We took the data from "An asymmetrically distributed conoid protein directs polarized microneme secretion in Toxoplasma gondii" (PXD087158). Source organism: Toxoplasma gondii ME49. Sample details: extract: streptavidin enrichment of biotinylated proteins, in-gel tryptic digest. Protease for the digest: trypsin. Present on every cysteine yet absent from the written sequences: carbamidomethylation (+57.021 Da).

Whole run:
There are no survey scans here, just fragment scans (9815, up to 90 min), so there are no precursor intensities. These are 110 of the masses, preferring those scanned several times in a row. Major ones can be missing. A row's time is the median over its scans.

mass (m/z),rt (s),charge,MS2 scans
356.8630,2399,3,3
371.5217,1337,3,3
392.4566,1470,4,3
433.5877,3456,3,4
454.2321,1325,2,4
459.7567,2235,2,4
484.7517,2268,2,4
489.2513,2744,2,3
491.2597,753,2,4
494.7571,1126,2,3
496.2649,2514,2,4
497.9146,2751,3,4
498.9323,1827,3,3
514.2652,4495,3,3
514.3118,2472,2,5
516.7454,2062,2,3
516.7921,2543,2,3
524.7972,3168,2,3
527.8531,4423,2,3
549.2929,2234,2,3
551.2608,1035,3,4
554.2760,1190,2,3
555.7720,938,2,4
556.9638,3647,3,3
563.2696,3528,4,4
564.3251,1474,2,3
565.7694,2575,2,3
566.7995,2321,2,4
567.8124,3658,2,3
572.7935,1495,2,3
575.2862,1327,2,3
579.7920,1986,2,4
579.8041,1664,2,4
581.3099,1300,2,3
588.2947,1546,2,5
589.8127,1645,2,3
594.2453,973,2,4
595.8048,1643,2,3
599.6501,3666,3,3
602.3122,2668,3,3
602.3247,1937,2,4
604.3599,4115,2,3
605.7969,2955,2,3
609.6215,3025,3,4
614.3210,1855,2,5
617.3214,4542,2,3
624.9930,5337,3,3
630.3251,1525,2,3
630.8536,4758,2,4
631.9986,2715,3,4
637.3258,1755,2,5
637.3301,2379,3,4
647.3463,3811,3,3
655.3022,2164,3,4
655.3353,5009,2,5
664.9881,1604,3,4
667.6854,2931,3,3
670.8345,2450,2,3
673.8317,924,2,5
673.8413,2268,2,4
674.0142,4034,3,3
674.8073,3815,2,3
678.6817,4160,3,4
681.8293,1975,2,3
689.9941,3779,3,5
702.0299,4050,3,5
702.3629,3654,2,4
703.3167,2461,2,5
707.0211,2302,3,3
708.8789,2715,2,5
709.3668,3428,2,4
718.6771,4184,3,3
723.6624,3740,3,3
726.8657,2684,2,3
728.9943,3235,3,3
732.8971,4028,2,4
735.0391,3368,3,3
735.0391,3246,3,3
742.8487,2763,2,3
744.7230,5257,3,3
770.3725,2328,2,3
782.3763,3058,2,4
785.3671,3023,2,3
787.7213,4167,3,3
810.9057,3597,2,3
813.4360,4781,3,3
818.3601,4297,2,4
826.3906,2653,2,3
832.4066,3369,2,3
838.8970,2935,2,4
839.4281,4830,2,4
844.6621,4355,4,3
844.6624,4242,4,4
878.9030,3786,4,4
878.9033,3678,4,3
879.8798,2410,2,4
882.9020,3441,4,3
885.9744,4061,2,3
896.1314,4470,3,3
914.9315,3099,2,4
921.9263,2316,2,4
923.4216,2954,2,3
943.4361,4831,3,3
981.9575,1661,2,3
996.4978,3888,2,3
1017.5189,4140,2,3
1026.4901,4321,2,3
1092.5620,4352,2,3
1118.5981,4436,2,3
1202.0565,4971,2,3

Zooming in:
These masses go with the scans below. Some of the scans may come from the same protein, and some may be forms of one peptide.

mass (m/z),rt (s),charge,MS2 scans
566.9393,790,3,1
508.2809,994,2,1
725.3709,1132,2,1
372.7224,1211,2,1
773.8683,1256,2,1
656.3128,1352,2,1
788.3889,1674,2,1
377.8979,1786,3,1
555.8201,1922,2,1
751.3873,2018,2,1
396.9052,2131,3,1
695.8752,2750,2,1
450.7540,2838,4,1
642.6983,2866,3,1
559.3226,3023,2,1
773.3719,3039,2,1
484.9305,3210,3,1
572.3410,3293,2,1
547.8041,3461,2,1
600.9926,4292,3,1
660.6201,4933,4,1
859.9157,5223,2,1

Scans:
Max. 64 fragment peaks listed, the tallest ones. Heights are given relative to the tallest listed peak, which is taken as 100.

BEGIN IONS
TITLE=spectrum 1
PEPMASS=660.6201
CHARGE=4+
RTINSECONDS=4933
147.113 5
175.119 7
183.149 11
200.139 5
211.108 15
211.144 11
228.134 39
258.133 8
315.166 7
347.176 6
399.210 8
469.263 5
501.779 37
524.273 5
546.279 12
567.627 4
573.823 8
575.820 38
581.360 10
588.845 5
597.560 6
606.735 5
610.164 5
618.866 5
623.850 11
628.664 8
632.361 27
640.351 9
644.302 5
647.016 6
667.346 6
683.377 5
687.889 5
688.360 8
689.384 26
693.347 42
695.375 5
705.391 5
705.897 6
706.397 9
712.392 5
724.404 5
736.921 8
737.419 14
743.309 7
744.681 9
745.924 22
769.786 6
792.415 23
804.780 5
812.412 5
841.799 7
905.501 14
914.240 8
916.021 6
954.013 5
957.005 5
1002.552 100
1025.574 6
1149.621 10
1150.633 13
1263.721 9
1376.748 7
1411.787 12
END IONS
Interpretation: VQSGLQLRPQGVNIFPLVFFSHR
Conf.: 99%
Also possible: none close
Protein: Trs120/TRAPPC9 first Ig-like domain-containing protein (TGME49_268330, S8GIF5)
Interpreted peaks:
  175.119 y1
  183.149 int(PL-CO)
  200.139 a2
  211.108 b2-NH3
  211.144 int(PL)
  228.134 b2
  315.166 b3
  347.176 y5(2+)
  399.210 y3
  501.779 y8(2+)
  546.279 y4
  573.823 b11-H2O(2+)
  623.850 b12-NH3(2+)
  632.361 b12(2+)
  689.384 b13(2+)
  693.347 y5
  736.921 b14-H2O(2+)
  737.419 b14-NH3(2+)
  745.924 b14(2+)
  792.415 y6
  804.780 y21(3+)
  905.501 y7
  916.021 b17-NH3(2+)
  1002.552 y8
  1149.621 y9
  1150.633 y9 13C
  1263.721 b12
  1376.748 y11

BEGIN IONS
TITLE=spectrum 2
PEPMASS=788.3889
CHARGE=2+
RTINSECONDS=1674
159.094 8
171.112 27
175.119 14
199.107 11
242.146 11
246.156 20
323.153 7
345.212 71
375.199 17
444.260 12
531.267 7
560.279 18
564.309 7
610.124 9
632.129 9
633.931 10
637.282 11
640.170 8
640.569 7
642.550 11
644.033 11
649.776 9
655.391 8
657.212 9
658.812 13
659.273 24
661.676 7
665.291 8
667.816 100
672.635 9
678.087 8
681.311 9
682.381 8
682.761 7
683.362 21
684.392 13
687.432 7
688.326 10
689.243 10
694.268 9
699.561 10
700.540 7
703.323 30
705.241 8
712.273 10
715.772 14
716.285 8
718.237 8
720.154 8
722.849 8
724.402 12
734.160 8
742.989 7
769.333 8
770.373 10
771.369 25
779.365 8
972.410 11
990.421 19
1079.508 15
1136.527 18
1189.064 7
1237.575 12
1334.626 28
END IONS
Interpretation: GLAPTGGTECTSVPTK
Conf.: 90%
Also possible: none close
Protein: Uncharacterized protein (TGME49_215380, S8ESR9)
Interpreted peaks:
  171.112 b2
  242.146 b3
  345.212 y3
  658.812 y13-H2O(2+)
  667.816 y13(2+)
  703.323 y14(2+)
  1079.508 y10
  1136.527 y11
  1237.575 y12
  1334.626 y13

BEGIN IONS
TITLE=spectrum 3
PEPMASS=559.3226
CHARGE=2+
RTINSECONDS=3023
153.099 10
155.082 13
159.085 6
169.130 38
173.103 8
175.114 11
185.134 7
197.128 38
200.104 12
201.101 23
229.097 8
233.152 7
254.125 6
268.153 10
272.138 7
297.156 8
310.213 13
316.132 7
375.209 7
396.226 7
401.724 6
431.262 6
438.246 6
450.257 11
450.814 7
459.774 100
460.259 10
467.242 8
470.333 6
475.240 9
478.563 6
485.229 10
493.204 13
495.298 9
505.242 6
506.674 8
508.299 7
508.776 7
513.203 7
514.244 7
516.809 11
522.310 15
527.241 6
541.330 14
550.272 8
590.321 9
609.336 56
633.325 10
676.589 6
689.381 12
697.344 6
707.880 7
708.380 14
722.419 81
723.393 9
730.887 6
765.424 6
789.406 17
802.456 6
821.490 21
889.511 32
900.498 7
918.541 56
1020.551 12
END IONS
Interpretation: AGAPVLSTFVR
Conf.: 99%
Also possible: none close
Protein: Arginine decarboxylase (TGME49_280700, A0A125YK43)
Interpreted peaks:
  200.104 b3
  297.156 b4
  310.213 int(PVL)
  396.226 b5
  459.774 y8(2+)
  495.298 y9(2+)
  522.310 y4
  609.336 y5
  722.419 y6
  821.490 y7
  918.541 y8

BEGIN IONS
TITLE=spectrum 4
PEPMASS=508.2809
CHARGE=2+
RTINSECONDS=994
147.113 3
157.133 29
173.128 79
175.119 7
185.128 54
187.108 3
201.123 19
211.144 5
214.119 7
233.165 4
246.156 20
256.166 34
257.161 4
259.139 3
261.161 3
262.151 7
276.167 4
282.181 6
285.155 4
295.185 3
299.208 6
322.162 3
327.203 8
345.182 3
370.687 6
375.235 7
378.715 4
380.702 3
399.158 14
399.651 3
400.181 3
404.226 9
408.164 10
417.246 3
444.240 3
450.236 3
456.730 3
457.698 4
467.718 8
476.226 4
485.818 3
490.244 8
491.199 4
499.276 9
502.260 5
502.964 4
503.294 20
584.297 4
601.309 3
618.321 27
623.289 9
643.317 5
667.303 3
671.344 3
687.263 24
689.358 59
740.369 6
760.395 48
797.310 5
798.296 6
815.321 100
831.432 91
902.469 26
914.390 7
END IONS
Interpretation: LAAAADVQTR
Conf.: 99%
Also possible: none close
Protein: Uncharacterized protein (TGME49_215380, S8ESR9)
Interpreted peaks:
  157.133 a2
  175.119 y1
  185.128 b2
  214.119 int(AAA)
  256.166 b3
  259.139 y2-NH3
  276.167 y2
  285.155 int(AAAA)
  299.208 a4
  327.203 b4
  345.182 y6(2+)
  380.702 y7(2+)
  404.226 y3
  499.276 p-H2O(2+)
  503.294 y4
  618.321 y5
  671.344 y6-H2O
  689.358 y6
  760.395 y7
  831.432 y8
  902.469 y9

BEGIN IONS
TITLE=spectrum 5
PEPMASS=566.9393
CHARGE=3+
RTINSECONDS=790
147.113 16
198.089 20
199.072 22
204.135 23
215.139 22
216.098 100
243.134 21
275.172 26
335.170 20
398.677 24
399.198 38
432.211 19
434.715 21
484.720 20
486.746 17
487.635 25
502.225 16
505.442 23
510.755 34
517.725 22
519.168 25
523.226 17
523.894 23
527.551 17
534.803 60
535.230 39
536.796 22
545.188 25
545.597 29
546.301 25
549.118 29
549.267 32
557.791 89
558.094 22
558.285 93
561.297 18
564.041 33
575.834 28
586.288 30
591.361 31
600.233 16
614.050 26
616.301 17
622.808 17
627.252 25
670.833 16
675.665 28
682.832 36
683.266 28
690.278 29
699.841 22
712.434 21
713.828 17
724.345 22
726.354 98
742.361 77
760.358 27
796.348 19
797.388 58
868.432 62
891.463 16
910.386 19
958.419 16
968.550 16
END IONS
Interpretation: SQTQGDTLAAGDAHAAGK
Conf.: 99%
Also possible: none close
Protein: Trs120/TRAPPC9 first Ig-like domain-containing protein (TGME49_268330, S8GIF5)
Interpreted peaks:
  147.113 y1
  198.089 b2-H2O
  199.072 b2-NH3
  204.135 y2
  216.098 b2
  275.172 y3
  335.170 y7(2+)
  399.198 y9(2+)
  434.715 y10(2+)
  502.225 b5
  600.233 b6-NH3
  682.832 y15-H2O(2+)
  726.354 y8
  742.361 y16(2+)
  797.388 y9
  868.432 y10

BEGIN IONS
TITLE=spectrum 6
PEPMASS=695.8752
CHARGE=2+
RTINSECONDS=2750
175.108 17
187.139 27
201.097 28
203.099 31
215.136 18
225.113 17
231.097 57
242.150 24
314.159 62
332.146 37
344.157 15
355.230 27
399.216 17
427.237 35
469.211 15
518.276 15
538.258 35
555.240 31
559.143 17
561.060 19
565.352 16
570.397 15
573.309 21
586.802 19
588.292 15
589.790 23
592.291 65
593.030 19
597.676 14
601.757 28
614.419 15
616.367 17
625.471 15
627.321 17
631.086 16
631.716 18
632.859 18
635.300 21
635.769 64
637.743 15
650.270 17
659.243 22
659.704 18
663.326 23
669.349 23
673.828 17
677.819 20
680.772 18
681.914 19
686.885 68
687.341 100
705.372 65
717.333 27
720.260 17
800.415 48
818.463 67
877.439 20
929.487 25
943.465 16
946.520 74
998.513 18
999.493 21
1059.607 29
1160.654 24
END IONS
Interpretation: TETLQLISSAAEK
Conf.: 99%
Also possible: none close
Protein: Trs120/TRAPPC9 first Ig-like domain-containing protein (TGME49_268330, S8GIF5)
Interpreted peaks:
  203.099 a2
  231.097 b2
  332.146 b3
  592.291 y6
  669.349 b6-NH3
  705.372 y7
  818.463 y8
  929.487 y9-NH3
  946.520 y9
  1059.607 y10
  1160.654 y11

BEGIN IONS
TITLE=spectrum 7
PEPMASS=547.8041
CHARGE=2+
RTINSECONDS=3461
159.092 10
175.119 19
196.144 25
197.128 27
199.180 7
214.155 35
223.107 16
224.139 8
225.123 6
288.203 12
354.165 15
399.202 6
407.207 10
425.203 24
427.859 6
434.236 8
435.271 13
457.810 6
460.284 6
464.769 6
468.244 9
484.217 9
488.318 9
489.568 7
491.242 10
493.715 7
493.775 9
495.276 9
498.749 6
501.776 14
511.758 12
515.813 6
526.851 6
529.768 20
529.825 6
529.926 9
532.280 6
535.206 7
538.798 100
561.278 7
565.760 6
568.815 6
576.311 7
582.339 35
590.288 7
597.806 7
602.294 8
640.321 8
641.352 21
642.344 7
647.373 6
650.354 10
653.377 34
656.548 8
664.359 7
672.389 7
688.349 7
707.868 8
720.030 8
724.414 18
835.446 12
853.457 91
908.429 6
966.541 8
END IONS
Interpretation: QIEAAFFIR
Conf.: 99%
Also possible: none close
Protein: Arginine decarboxylase (TGME49_280700, A0A125YK43)
Interpreted peaks:
  175.119 y1
  214.155 a2
  224.139 b2-H2O
  225.123 b2-NH3
  288.203 y2
  354.165 b3-NH3
  425.203 b4-NH3
  435.271 y3
  538.798 p-H2O(2+)
  582.339 y4
  653.377 y5
  724.414 y6
  835.446 y7-H2O
  853.457 y7
  966.541 y8

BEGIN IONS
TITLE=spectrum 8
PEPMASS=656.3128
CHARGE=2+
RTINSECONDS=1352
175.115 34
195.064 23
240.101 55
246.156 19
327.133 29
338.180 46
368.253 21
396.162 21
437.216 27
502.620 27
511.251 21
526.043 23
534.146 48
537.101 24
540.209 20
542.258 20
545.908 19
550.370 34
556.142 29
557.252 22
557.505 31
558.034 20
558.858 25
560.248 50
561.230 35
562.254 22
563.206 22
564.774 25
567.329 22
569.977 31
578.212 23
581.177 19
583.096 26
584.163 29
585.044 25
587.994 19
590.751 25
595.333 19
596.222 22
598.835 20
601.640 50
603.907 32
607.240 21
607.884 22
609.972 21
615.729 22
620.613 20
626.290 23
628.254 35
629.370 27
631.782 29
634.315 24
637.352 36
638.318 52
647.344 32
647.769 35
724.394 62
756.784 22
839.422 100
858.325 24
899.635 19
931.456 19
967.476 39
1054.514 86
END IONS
Interpretation: EQSQDSSLVYR
Conf.: 99%
Also possible: none close
Protein: Arginine decarboxylase (TGME49_280700, A0A125YK43)
Interpreted peaks:
  175.115 y1
  240.101 b2-H2O
  338.180 y2
  724.394 y6
  839.422 y7
  967.476 y8
  1054.514 y9

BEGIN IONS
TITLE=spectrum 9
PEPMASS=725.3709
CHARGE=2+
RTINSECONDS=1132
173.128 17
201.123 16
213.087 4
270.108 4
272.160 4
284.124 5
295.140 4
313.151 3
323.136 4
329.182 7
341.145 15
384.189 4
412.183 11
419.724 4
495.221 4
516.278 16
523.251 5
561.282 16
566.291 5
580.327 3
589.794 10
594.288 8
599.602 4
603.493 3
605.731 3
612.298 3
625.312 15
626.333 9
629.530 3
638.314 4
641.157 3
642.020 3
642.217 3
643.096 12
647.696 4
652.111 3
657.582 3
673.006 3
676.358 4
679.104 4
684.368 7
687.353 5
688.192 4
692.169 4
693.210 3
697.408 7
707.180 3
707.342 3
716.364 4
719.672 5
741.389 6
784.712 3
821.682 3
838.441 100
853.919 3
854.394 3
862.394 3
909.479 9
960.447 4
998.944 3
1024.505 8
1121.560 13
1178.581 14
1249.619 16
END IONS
Interpretation: TVAGPDAPGPAPQGSK
Conf.: 99%
Also possible: none close
Protein: Trs120/TRAPPC9 first Ig-like domain-containing protein (TGME49_268330, S8GIF5)
Interpreted peaks:
  173.128 a2
  201.123 b2
  213.087 int(PD)
  270.108 int(GPD)
  272.160 b3
  284.124 int(PDA)
  329.182 b4
  341.145 int(AGPD)
  419.724 y9(2+)
  516.278 y5
  523.251 b6-H2O
  561.282 y12(2+)
  589.794 y13(2+)
  594.288 b7-H2O
  612.298 b7
  625.312 y14(2+)
  684.368 y7
  716.364 p-H2O(2+)
  741.389 y8
  838.441 y9
  909.479 y10
  1024.505 y11
  1121.560 y12
  1178.581 y13
  1249.619 y14

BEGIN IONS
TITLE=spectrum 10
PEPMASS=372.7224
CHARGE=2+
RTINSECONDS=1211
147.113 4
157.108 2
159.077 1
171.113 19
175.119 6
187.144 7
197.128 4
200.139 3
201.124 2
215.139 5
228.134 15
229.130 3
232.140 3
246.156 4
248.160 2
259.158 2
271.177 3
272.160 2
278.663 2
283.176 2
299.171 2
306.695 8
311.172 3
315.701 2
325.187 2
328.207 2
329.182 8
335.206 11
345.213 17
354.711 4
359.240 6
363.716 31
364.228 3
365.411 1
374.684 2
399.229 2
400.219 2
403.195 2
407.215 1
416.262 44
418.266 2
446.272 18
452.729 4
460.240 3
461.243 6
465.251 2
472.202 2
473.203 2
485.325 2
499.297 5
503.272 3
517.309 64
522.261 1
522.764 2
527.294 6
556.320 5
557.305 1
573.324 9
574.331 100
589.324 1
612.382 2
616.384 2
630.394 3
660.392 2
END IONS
Interpretation: GGLTGLAR
Conf.: 75%
Also possible: AVGASLAR (confidence 15%)
Interpreted peaks for the leading candidate:
  157.108 y1-H2O
  159.077 int(TG)
  171.113 int(GL)
  175.119 y1
  187.144 int(LT-CO)
  197.128 int(LT-H2O)
  200.139 a3
  215.139 int(LT)
  228.134 b3
  229.130 y2-NH3
  246.156 y2
  259.158 y5(2+)
  272.160 int(GLT)
  306.695 y6-H2O(2+)
  311.172 b4-H2O
  315.701 y6(2+)
  329.182 b4
  335.206 y7-H2O(2+)
  359.240 y3
  363.716 p-H2O(2+)
  416.262 y4
  517.309 y5
  612.382 y6-H2O
  630.394 y6

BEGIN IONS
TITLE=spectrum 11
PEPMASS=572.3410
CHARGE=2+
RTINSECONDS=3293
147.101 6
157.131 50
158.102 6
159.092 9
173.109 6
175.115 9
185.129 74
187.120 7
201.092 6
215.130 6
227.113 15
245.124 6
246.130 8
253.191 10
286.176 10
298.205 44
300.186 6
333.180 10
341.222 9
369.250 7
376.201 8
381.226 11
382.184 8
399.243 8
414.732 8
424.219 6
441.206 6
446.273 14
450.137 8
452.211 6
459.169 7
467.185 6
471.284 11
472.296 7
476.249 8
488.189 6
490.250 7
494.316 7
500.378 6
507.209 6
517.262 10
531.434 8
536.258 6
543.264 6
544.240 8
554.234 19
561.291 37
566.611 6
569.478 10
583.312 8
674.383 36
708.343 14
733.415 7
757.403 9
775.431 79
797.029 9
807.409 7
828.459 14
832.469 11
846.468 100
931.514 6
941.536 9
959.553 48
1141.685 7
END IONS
Interpretation: ALLATIDIASR
Conf.: 99%
Also possible: none close
Protein: Uncharacterized protein (TGME49_215380, S8ESR9)
Interpreted peaks:
  157.131 a2
  185.129 b2
  245.124 y2-NH3
  286.176 int(LAT)
  369.250 b4
  414.732 y8-H2O(2+)
  446.273 y4
  674.383 y6
  775.431 y7
  828.459 y8-H2O
  846.468 y8
  941.536 y9-H2O
  959.553 y9

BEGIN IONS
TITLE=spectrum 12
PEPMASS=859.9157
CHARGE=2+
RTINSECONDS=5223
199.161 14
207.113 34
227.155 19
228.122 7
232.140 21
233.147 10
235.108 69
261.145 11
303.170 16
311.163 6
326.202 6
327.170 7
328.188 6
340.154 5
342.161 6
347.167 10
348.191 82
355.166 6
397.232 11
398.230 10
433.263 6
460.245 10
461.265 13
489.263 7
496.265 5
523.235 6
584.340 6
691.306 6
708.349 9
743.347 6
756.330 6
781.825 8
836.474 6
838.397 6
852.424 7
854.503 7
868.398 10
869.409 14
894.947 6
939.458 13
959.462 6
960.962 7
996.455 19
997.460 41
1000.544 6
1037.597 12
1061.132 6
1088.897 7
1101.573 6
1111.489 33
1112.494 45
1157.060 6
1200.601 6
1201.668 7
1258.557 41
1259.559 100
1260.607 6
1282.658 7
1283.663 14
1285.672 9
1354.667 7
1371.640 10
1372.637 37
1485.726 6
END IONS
Interpretation: SFLIFDGACTFLDGR
Conf.: 99%
Also possible: none close
Protein: Transmembrane protein (TGME49_308970, A0A125YT37)
Interpreted peaks:
  207.113 a2
  232.140 y2
  235.108 b2
  347.167 y3
  348.191 b3
  460.245 y4
  868.398 y7
  996.455 y9
  1111.489 y10
  1112.494 b10
  1258.557 y11
  1259.559 b11
  1354.667 b12-H2O
  1371.640 y12
  1372.637 b12

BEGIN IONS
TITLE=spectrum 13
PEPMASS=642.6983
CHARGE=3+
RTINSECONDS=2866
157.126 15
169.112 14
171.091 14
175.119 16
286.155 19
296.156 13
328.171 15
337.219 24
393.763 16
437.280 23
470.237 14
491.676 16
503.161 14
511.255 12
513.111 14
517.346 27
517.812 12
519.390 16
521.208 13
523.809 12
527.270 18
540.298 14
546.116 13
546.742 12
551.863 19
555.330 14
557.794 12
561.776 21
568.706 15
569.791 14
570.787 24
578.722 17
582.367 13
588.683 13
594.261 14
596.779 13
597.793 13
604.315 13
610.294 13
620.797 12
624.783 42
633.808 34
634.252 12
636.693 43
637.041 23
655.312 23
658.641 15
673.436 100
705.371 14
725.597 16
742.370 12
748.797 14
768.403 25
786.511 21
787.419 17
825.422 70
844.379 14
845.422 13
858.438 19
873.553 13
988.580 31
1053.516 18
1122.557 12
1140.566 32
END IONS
Interpretation: RPNTEGLGLDSLGVTLKR
Conf.: 99%
Also possible: none close
Protein: Pyruvate dehydrogenase complex subunit PDH-E3I (PDHE3I, S8GG49)
Interpreted peaks:
  175.119 y1
  337.219 y6(2+)
  393.763 y7(2+)
  437.280 y8(2+)
  517.346 y4
  527.270 b10(2+)
  561.776 b11-H2O(2+)
  570.787 b11(2+)
  636.693 p-H2O(3+)
  655.312 b6
  673.436 y6
  705.371 b14(2+)
  768.403 b7
  825.422 b8
  873.553 y8
  988.580 y9
  1122.557 b11-H2O
  1140.566 b11

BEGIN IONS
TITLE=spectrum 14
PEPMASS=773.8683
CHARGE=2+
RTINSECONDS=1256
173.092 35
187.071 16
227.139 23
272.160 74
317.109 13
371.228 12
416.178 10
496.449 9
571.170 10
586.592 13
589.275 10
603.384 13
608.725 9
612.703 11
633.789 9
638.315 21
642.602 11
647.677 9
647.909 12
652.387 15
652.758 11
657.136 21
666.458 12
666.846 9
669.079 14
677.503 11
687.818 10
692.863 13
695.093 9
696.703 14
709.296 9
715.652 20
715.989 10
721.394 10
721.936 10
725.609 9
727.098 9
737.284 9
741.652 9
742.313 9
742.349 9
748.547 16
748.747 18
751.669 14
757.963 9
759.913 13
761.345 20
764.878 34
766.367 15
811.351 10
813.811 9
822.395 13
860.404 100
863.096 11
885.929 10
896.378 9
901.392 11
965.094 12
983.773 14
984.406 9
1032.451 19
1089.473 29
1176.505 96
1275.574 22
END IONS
Interpretation: TAVVSGGDPGGTCVNR
Conf.: 90%
Also possible: none close
Protein: Pyruvate dehydrogenase complex subunit PDH-E3I (PDHE3I, S8GG49)
Interpreted peaks:
  173.092 b2
  272.160 b3
  317.109 int(SGGD)
  371.228 b4
  687.818 y14(2+)
  766.367 b9-H2O
  860.404 y8
  1032.451 y10
  1089.473 y11
  1176.505 y12
  1275.574 y13

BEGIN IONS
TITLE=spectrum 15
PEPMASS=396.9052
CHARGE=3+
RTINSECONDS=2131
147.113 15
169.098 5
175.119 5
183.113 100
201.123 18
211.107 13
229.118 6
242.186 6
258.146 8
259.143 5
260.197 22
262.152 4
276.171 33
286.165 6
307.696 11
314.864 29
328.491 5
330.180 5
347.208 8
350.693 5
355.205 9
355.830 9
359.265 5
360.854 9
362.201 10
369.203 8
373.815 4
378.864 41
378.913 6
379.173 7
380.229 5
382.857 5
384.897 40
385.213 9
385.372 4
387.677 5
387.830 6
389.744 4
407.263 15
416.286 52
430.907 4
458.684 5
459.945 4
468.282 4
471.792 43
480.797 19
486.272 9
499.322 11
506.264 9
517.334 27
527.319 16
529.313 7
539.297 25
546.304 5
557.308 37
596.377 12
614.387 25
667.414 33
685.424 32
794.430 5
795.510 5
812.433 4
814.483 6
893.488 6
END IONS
Interpretation: EVFKAPTGVLK
Conf.: 99%
Also possible: none close
Protein: Transmembrane protein (TGME49_308970, A0A125YT37)
Interpreted peaks:
  147.113 y1
  169.098 int(AP)
  201.123 a2
  211.107 b2-H2O
  229.118 b2
  242.186 y2-H2O
  258.146 int(TGV)
  260.197 y2
  276.171 int(FK)
  307.696 y6(2+)
  347.208 int(FKA)
  359.265 y3
  407.263 y8(2+)
  416.286 y4
  468.282 int(PTGVL)
  471.792 y9-H2O(2+)
  480.797 y9(2+)
  486.272 b4-H2O
  499.322 y5-H2O
  517.334 y5
  557.308 b5-H2O
  596.377 y6-H2O
  614.387 y6
  667.414 y7-H2O
  685.424 y7
  795.510 y8-H2O
  812.433 b8-H2O

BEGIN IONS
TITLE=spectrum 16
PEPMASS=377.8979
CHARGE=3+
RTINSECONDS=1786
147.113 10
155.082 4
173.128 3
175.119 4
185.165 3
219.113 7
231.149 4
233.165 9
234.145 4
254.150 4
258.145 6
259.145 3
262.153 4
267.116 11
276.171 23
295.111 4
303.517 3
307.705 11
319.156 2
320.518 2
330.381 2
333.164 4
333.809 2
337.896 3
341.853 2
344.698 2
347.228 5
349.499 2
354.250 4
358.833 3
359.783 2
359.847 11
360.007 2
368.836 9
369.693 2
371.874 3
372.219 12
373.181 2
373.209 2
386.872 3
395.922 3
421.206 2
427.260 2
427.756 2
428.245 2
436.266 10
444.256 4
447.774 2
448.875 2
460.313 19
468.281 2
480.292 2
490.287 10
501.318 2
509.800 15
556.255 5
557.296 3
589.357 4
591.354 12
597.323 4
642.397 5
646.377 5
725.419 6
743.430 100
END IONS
Interpretation: LFKPGVLTEK
Conf.: 99%
Also possible: none close
Protein: Arginine decarboxylase (TGME49_280700, A0A125YK43)
Interpreted peaks:
  147.113 y1
  155.082 int(PG)
  233.165 a2
  254.150 int(PGV)
  258.145 y2-H2O
  276.171 int(FK)
  372.219 y7(2+)
  427.260 y8-H2O(2+)
  427.756 y8-NH3(2+)
  436.266 y8(2+)
  468.281 int(PGVLT)
  490.287 y4
  509.800 y9(2+)
  589.357 y5
  597.323 int(PGVLTE)
  642.397 b6
  646.377 y6
  725.419 y7-H2O
  743.430 y7

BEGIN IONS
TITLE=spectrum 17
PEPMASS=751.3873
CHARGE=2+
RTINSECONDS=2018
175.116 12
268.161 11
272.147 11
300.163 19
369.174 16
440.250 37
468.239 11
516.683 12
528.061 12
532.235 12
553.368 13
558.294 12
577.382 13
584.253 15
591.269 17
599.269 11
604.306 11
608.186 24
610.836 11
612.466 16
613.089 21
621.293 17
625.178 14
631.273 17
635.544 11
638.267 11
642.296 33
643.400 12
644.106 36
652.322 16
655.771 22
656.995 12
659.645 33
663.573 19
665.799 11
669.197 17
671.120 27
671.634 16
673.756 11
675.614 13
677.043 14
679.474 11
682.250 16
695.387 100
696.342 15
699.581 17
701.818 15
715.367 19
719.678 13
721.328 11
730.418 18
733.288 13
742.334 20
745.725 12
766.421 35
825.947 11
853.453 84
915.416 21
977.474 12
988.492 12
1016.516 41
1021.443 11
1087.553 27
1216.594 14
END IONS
Interpretation: VSVEAYSAPSAPPAR
Conf.: 99%
Also possible: none close
Protein: Trs120/TRAPPC9 first Ig-like domain-containing protein (TGME49_268330, S8GIF5)
Interpreted peaks:
  695.387 y7
  766.421 y8
  853.453 y9
  1016.516 y10
  1087.553 y11
  1216.594 y12

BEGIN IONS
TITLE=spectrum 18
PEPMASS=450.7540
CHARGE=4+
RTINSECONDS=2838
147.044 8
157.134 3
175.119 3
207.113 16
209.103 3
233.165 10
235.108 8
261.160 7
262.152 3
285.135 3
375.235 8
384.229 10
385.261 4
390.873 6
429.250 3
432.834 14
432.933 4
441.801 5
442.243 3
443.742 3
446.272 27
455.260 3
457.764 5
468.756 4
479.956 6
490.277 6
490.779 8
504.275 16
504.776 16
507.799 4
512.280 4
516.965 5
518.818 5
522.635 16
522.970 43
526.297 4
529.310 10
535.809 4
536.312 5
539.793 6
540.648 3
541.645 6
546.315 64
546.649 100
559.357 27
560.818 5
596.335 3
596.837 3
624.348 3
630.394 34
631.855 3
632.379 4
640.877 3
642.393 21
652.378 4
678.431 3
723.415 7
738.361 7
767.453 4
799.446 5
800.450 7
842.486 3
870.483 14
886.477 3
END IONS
Interpretation: YAERPIGVFHALAISR
Conf.: 99%
Also possible: none close
Protein: Arginine decarboxylase (TGME49_280700, A0A125YK43)
Interpreted peaks:
  175.119 y1
  207.113 a2
  235.108 b2
  262.152 y2
  375.235 y3
  384.229 y7(2+)
  390.873 b10(3+)
  429.250 y4-NH3
  443.742 b8(2+)
  446.272 y4
  457.764 y8(2+)
  522.635 y14(3+)
  535.809 y10(2+)
  536.312 y10(2+) 13C
  546.315 y15(3+)
  546.649 y15(3+) 13C
  559.357 y5
  630.394 y6
  640.877 y12(2+)
  767.453 y7
  886.477 b8

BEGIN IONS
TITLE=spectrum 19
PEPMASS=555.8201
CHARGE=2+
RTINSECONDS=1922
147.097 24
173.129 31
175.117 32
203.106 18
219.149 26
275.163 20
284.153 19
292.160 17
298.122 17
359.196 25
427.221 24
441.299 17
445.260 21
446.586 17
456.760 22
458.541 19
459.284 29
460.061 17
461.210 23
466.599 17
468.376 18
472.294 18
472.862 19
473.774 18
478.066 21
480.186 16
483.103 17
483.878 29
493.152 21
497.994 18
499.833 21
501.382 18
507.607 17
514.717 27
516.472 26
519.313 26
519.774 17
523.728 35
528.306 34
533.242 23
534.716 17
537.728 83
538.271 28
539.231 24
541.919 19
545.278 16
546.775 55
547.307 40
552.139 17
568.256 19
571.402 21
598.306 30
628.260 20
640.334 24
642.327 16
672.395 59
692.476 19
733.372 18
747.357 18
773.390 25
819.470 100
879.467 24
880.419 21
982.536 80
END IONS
Interpretation: KYFTVLSPR
Conf.: 99%
Also possible: none close
Protein: Arginine decarboxylase (TGME49_280700, A0A125YK43)
Interpreted peaks:
  175.117 y1
  292.160 b2
  359.196 y3
  472.294 y4
  547.307 p-NH3(2+)
  672.395 y6
  819.470 y7
  982.536 y8

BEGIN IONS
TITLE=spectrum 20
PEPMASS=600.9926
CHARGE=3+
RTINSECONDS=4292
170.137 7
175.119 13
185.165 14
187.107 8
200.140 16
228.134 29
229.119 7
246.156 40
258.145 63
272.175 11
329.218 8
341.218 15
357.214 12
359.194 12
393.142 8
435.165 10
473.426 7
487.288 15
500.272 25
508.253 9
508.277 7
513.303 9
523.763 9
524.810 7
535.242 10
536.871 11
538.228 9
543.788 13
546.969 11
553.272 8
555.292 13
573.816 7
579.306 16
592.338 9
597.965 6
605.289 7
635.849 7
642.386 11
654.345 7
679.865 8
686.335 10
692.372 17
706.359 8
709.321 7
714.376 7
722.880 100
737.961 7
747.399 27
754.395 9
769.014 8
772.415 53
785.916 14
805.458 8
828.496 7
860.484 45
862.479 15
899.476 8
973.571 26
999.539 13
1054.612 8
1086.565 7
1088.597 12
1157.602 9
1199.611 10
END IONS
Interpretation: SGLVSSLASHGIALFDAR
Conf.: 99%
Also possible: none close
Protein: Pyruvate dehydrogenase complex subunit PDH-E3I (PDHE3I, S8GG49)
Interpreted peaks:
  175.119 y1
  187.107 int(VS)
  246.156 y2
  258.145 b3
  329.218 a4
  357.214 b4
  359.194 int(SSLA)
  500.272 y9(2+)
  508.253 y4
  543.788 y10(2+)
  579.306 y11(2+)
  635.849 y12(2+)
  692.372 y6
  722.880 y14(2+)
  772.415 y15(2+)
  805.458 y7
  862.479 y8
  999.539 y9
  1086.565 y10
  1157.602 y11

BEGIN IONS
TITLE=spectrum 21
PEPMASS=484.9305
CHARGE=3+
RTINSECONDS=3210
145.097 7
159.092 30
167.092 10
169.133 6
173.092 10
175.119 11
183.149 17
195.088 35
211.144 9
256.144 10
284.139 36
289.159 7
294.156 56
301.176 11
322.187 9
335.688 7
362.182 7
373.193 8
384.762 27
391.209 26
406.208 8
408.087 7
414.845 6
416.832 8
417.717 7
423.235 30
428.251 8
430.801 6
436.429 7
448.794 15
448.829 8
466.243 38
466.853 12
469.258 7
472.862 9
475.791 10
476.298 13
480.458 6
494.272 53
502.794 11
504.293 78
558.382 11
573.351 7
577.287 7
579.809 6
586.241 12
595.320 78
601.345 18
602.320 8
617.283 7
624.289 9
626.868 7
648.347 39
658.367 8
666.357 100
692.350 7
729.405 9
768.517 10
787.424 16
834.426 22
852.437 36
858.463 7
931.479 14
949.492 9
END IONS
Interpretation: GHVPIPWATATFR
Conf.: 99%
Also possible: none close
Protein: Transmembrane protein (TGME49_308970, A0A125YT37)
Interpreted peaks:
  145.097 int(AT-CO)
  159.092 imm W
  167.092 a2
  173.092 int(AT)
  175.119 y1
  183.149 int(PI-CO)
  195.088 b2
  211.144 int(PI)
  256.144 int(PW-CO)
  284.139 int(PW)
  289.159 y5-H2O(2+)
  294.156 b3
  301.176 b6(2+)
  322.187 y2
  391.209 b4
  406.208 y3-NH3
  417.717 y7-H2O(2+)
  423.235 y3
  466.243 y8-H2O(2+)
  476.298 a5
  494.272 y4
  504.293 b5
  573.351 a6
  595.320 y5
  601.345 b6
  648.347 y6-H2O
  666.357 y6
  787.424 b7
  834.426 y7-H2O
  852.437 y7
  858.463 b8
  931.479 y8-H2O
  949.492 y8

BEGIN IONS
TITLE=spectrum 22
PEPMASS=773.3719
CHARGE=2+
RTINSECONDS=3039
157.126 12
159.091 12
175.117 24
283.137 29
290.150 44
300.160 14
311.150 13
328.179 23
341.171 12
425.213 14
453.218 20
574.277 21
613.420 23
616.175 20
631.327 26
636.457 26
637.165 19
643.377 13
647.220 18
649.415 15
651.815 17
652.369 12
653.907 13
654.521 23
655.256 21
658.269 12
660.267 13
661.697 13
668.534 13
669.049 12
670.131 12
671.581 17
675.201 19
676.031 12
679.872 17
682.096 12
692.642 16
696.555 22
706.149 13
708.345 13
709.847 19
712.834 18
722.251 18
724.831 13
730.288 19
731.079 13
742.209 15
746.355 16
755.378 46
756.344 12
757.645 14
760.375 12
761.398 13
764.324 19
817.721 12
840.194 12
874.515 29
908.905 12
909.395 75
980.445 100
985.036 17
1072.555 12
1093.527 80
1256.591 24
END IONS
Interpretation: AAFYLAYDENNVR
Conf.: 99%
Also possible: none close
Protein: Arginine decarboxylase (TGME49_280700, A0A125YK43)
Interpreted peaks:
  175.117 y1
  290.150 b3
  453.218 b4
  631.327 y5
  746.355 y6
  909.395 y7
  980.445 y8
  1093.527 y9
  1256.591 y10

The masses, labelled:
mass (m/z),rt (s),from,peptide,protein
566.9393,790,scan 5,SQTQGDTLAAGDAHAAGK,Trs120/TRAPPC9 first Ig-like domain-containing protein (S8GIF5)
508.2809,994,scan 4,LAAAADVQTR,Uncharacterized protein (S8ESR9)
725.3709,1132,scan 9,TVAGPDAPGPAPQGSK,Trs120/TRAPPC9 first Ig-like domain-containing protein (S8GIF5)
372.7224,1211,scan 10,GGLTGLAR (uncertain),-
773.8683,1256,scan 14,TAVVSGGDPGGTCVNR,PDHE3I
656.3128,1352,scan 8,EQSQDSSLVYR,Arginine decarboxylase (A0A125YK43)
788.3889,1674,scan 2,GLAPTGGTECTSVPTK,Uncharacterized protein (S8ESR9)
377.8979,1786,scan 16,LFKPGVLTEK,Arginine decarboxylase (A0A125YK43)
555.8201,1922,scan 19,KYFTVLSPR,Arginine decarboxylase (A0A125YK43)
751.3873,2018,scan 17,VSVEAYSAPSAPPAR,Trs120/TRAPPC9 first Ig-like domain-containing protein (S8GIF5)
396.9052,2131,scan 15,EVFKAPTGVLK,Transmembrane protein (A0A125YT37)
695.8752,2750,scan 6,TETLQLISSAAEK,Trs120/TRAPPC9 first Ig-like domain-containing protein (S8GIF5)
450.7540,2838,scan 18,YAERPIGVFHALAISR,Arginine decarboxylase (A0A125YK43)
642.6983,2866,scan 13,RPNTEGLGLDSLGVTLKR,PDHE3I
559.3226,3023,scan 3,AGAPVLSTFVR,Arginine decarboxylase (A0A125YK43)
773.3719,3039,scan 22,AAFYLAYDENNVR,Arginine decarboxylase (A0A125YK43)
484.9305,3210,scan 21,GHVPIPWATATFR,Transmembrane protein (A0A125YT37)
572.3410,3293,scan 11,ALLATIDIASR,Uncharacterized protein (S8ESR9)
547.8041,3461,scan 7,QIEAAFFIR,Arginine decarboxylase (A0A125YK43)
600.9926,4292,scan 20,SGLVSSLASHGIALFDAR,PDHE3I
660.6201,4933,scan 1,VQSGLQLRPQGVNIFPLVFFSHR,Trs120/TRAPPC9 first Ig-like domain-containing protein (S8GIF5)
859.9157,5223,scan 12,SFLIFDGACTFLDGR,Transmembrane protein (A0A125YT37)

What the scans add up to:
- Scans 1, 5, 6, 9 and 17: 5 peptides of Trs120/TRAPPC9 first Ig-like domain-containing protein (TGME49_268330, S8GIF5). These scans cover residues 67-82, 761-778, 867-879, 1709-1723 and 2272-2294 of its 2955 residues.
- Scans 2, 4 and 11: 3 peptides of Uncharacterized protein (TGME49_215380, S8ESR9). These scans cover residues 261-276, 377-386 and 460-470 of its 797 residues.
- Scans 3, 7, 8, 16, 18, 19 and 22: 7 peptides of Arginine decarboxylase (TGME49_280700, A0A125YK43). These scans cover residues 318-328, 392-402, 468-483, 808-816, 827-835, 1040-1052 and 1118-1127 of its 1225 residues.
- Scans 12, 15 and 21: 3 peptides of Transmembrane protein (TGME49_308970, A0A125YT37). These scans cover residues 106-116, 150-162 and 241-255 of its 342 residues.
- Scans 13, 14 and 20: 3 peptides of Pyruvate dehydrogenase complex subunit PDH-E3I (PDHE3I, S8GG49). These scans cover residues 167-182, 237-254 and 431-448 of its 638 residues.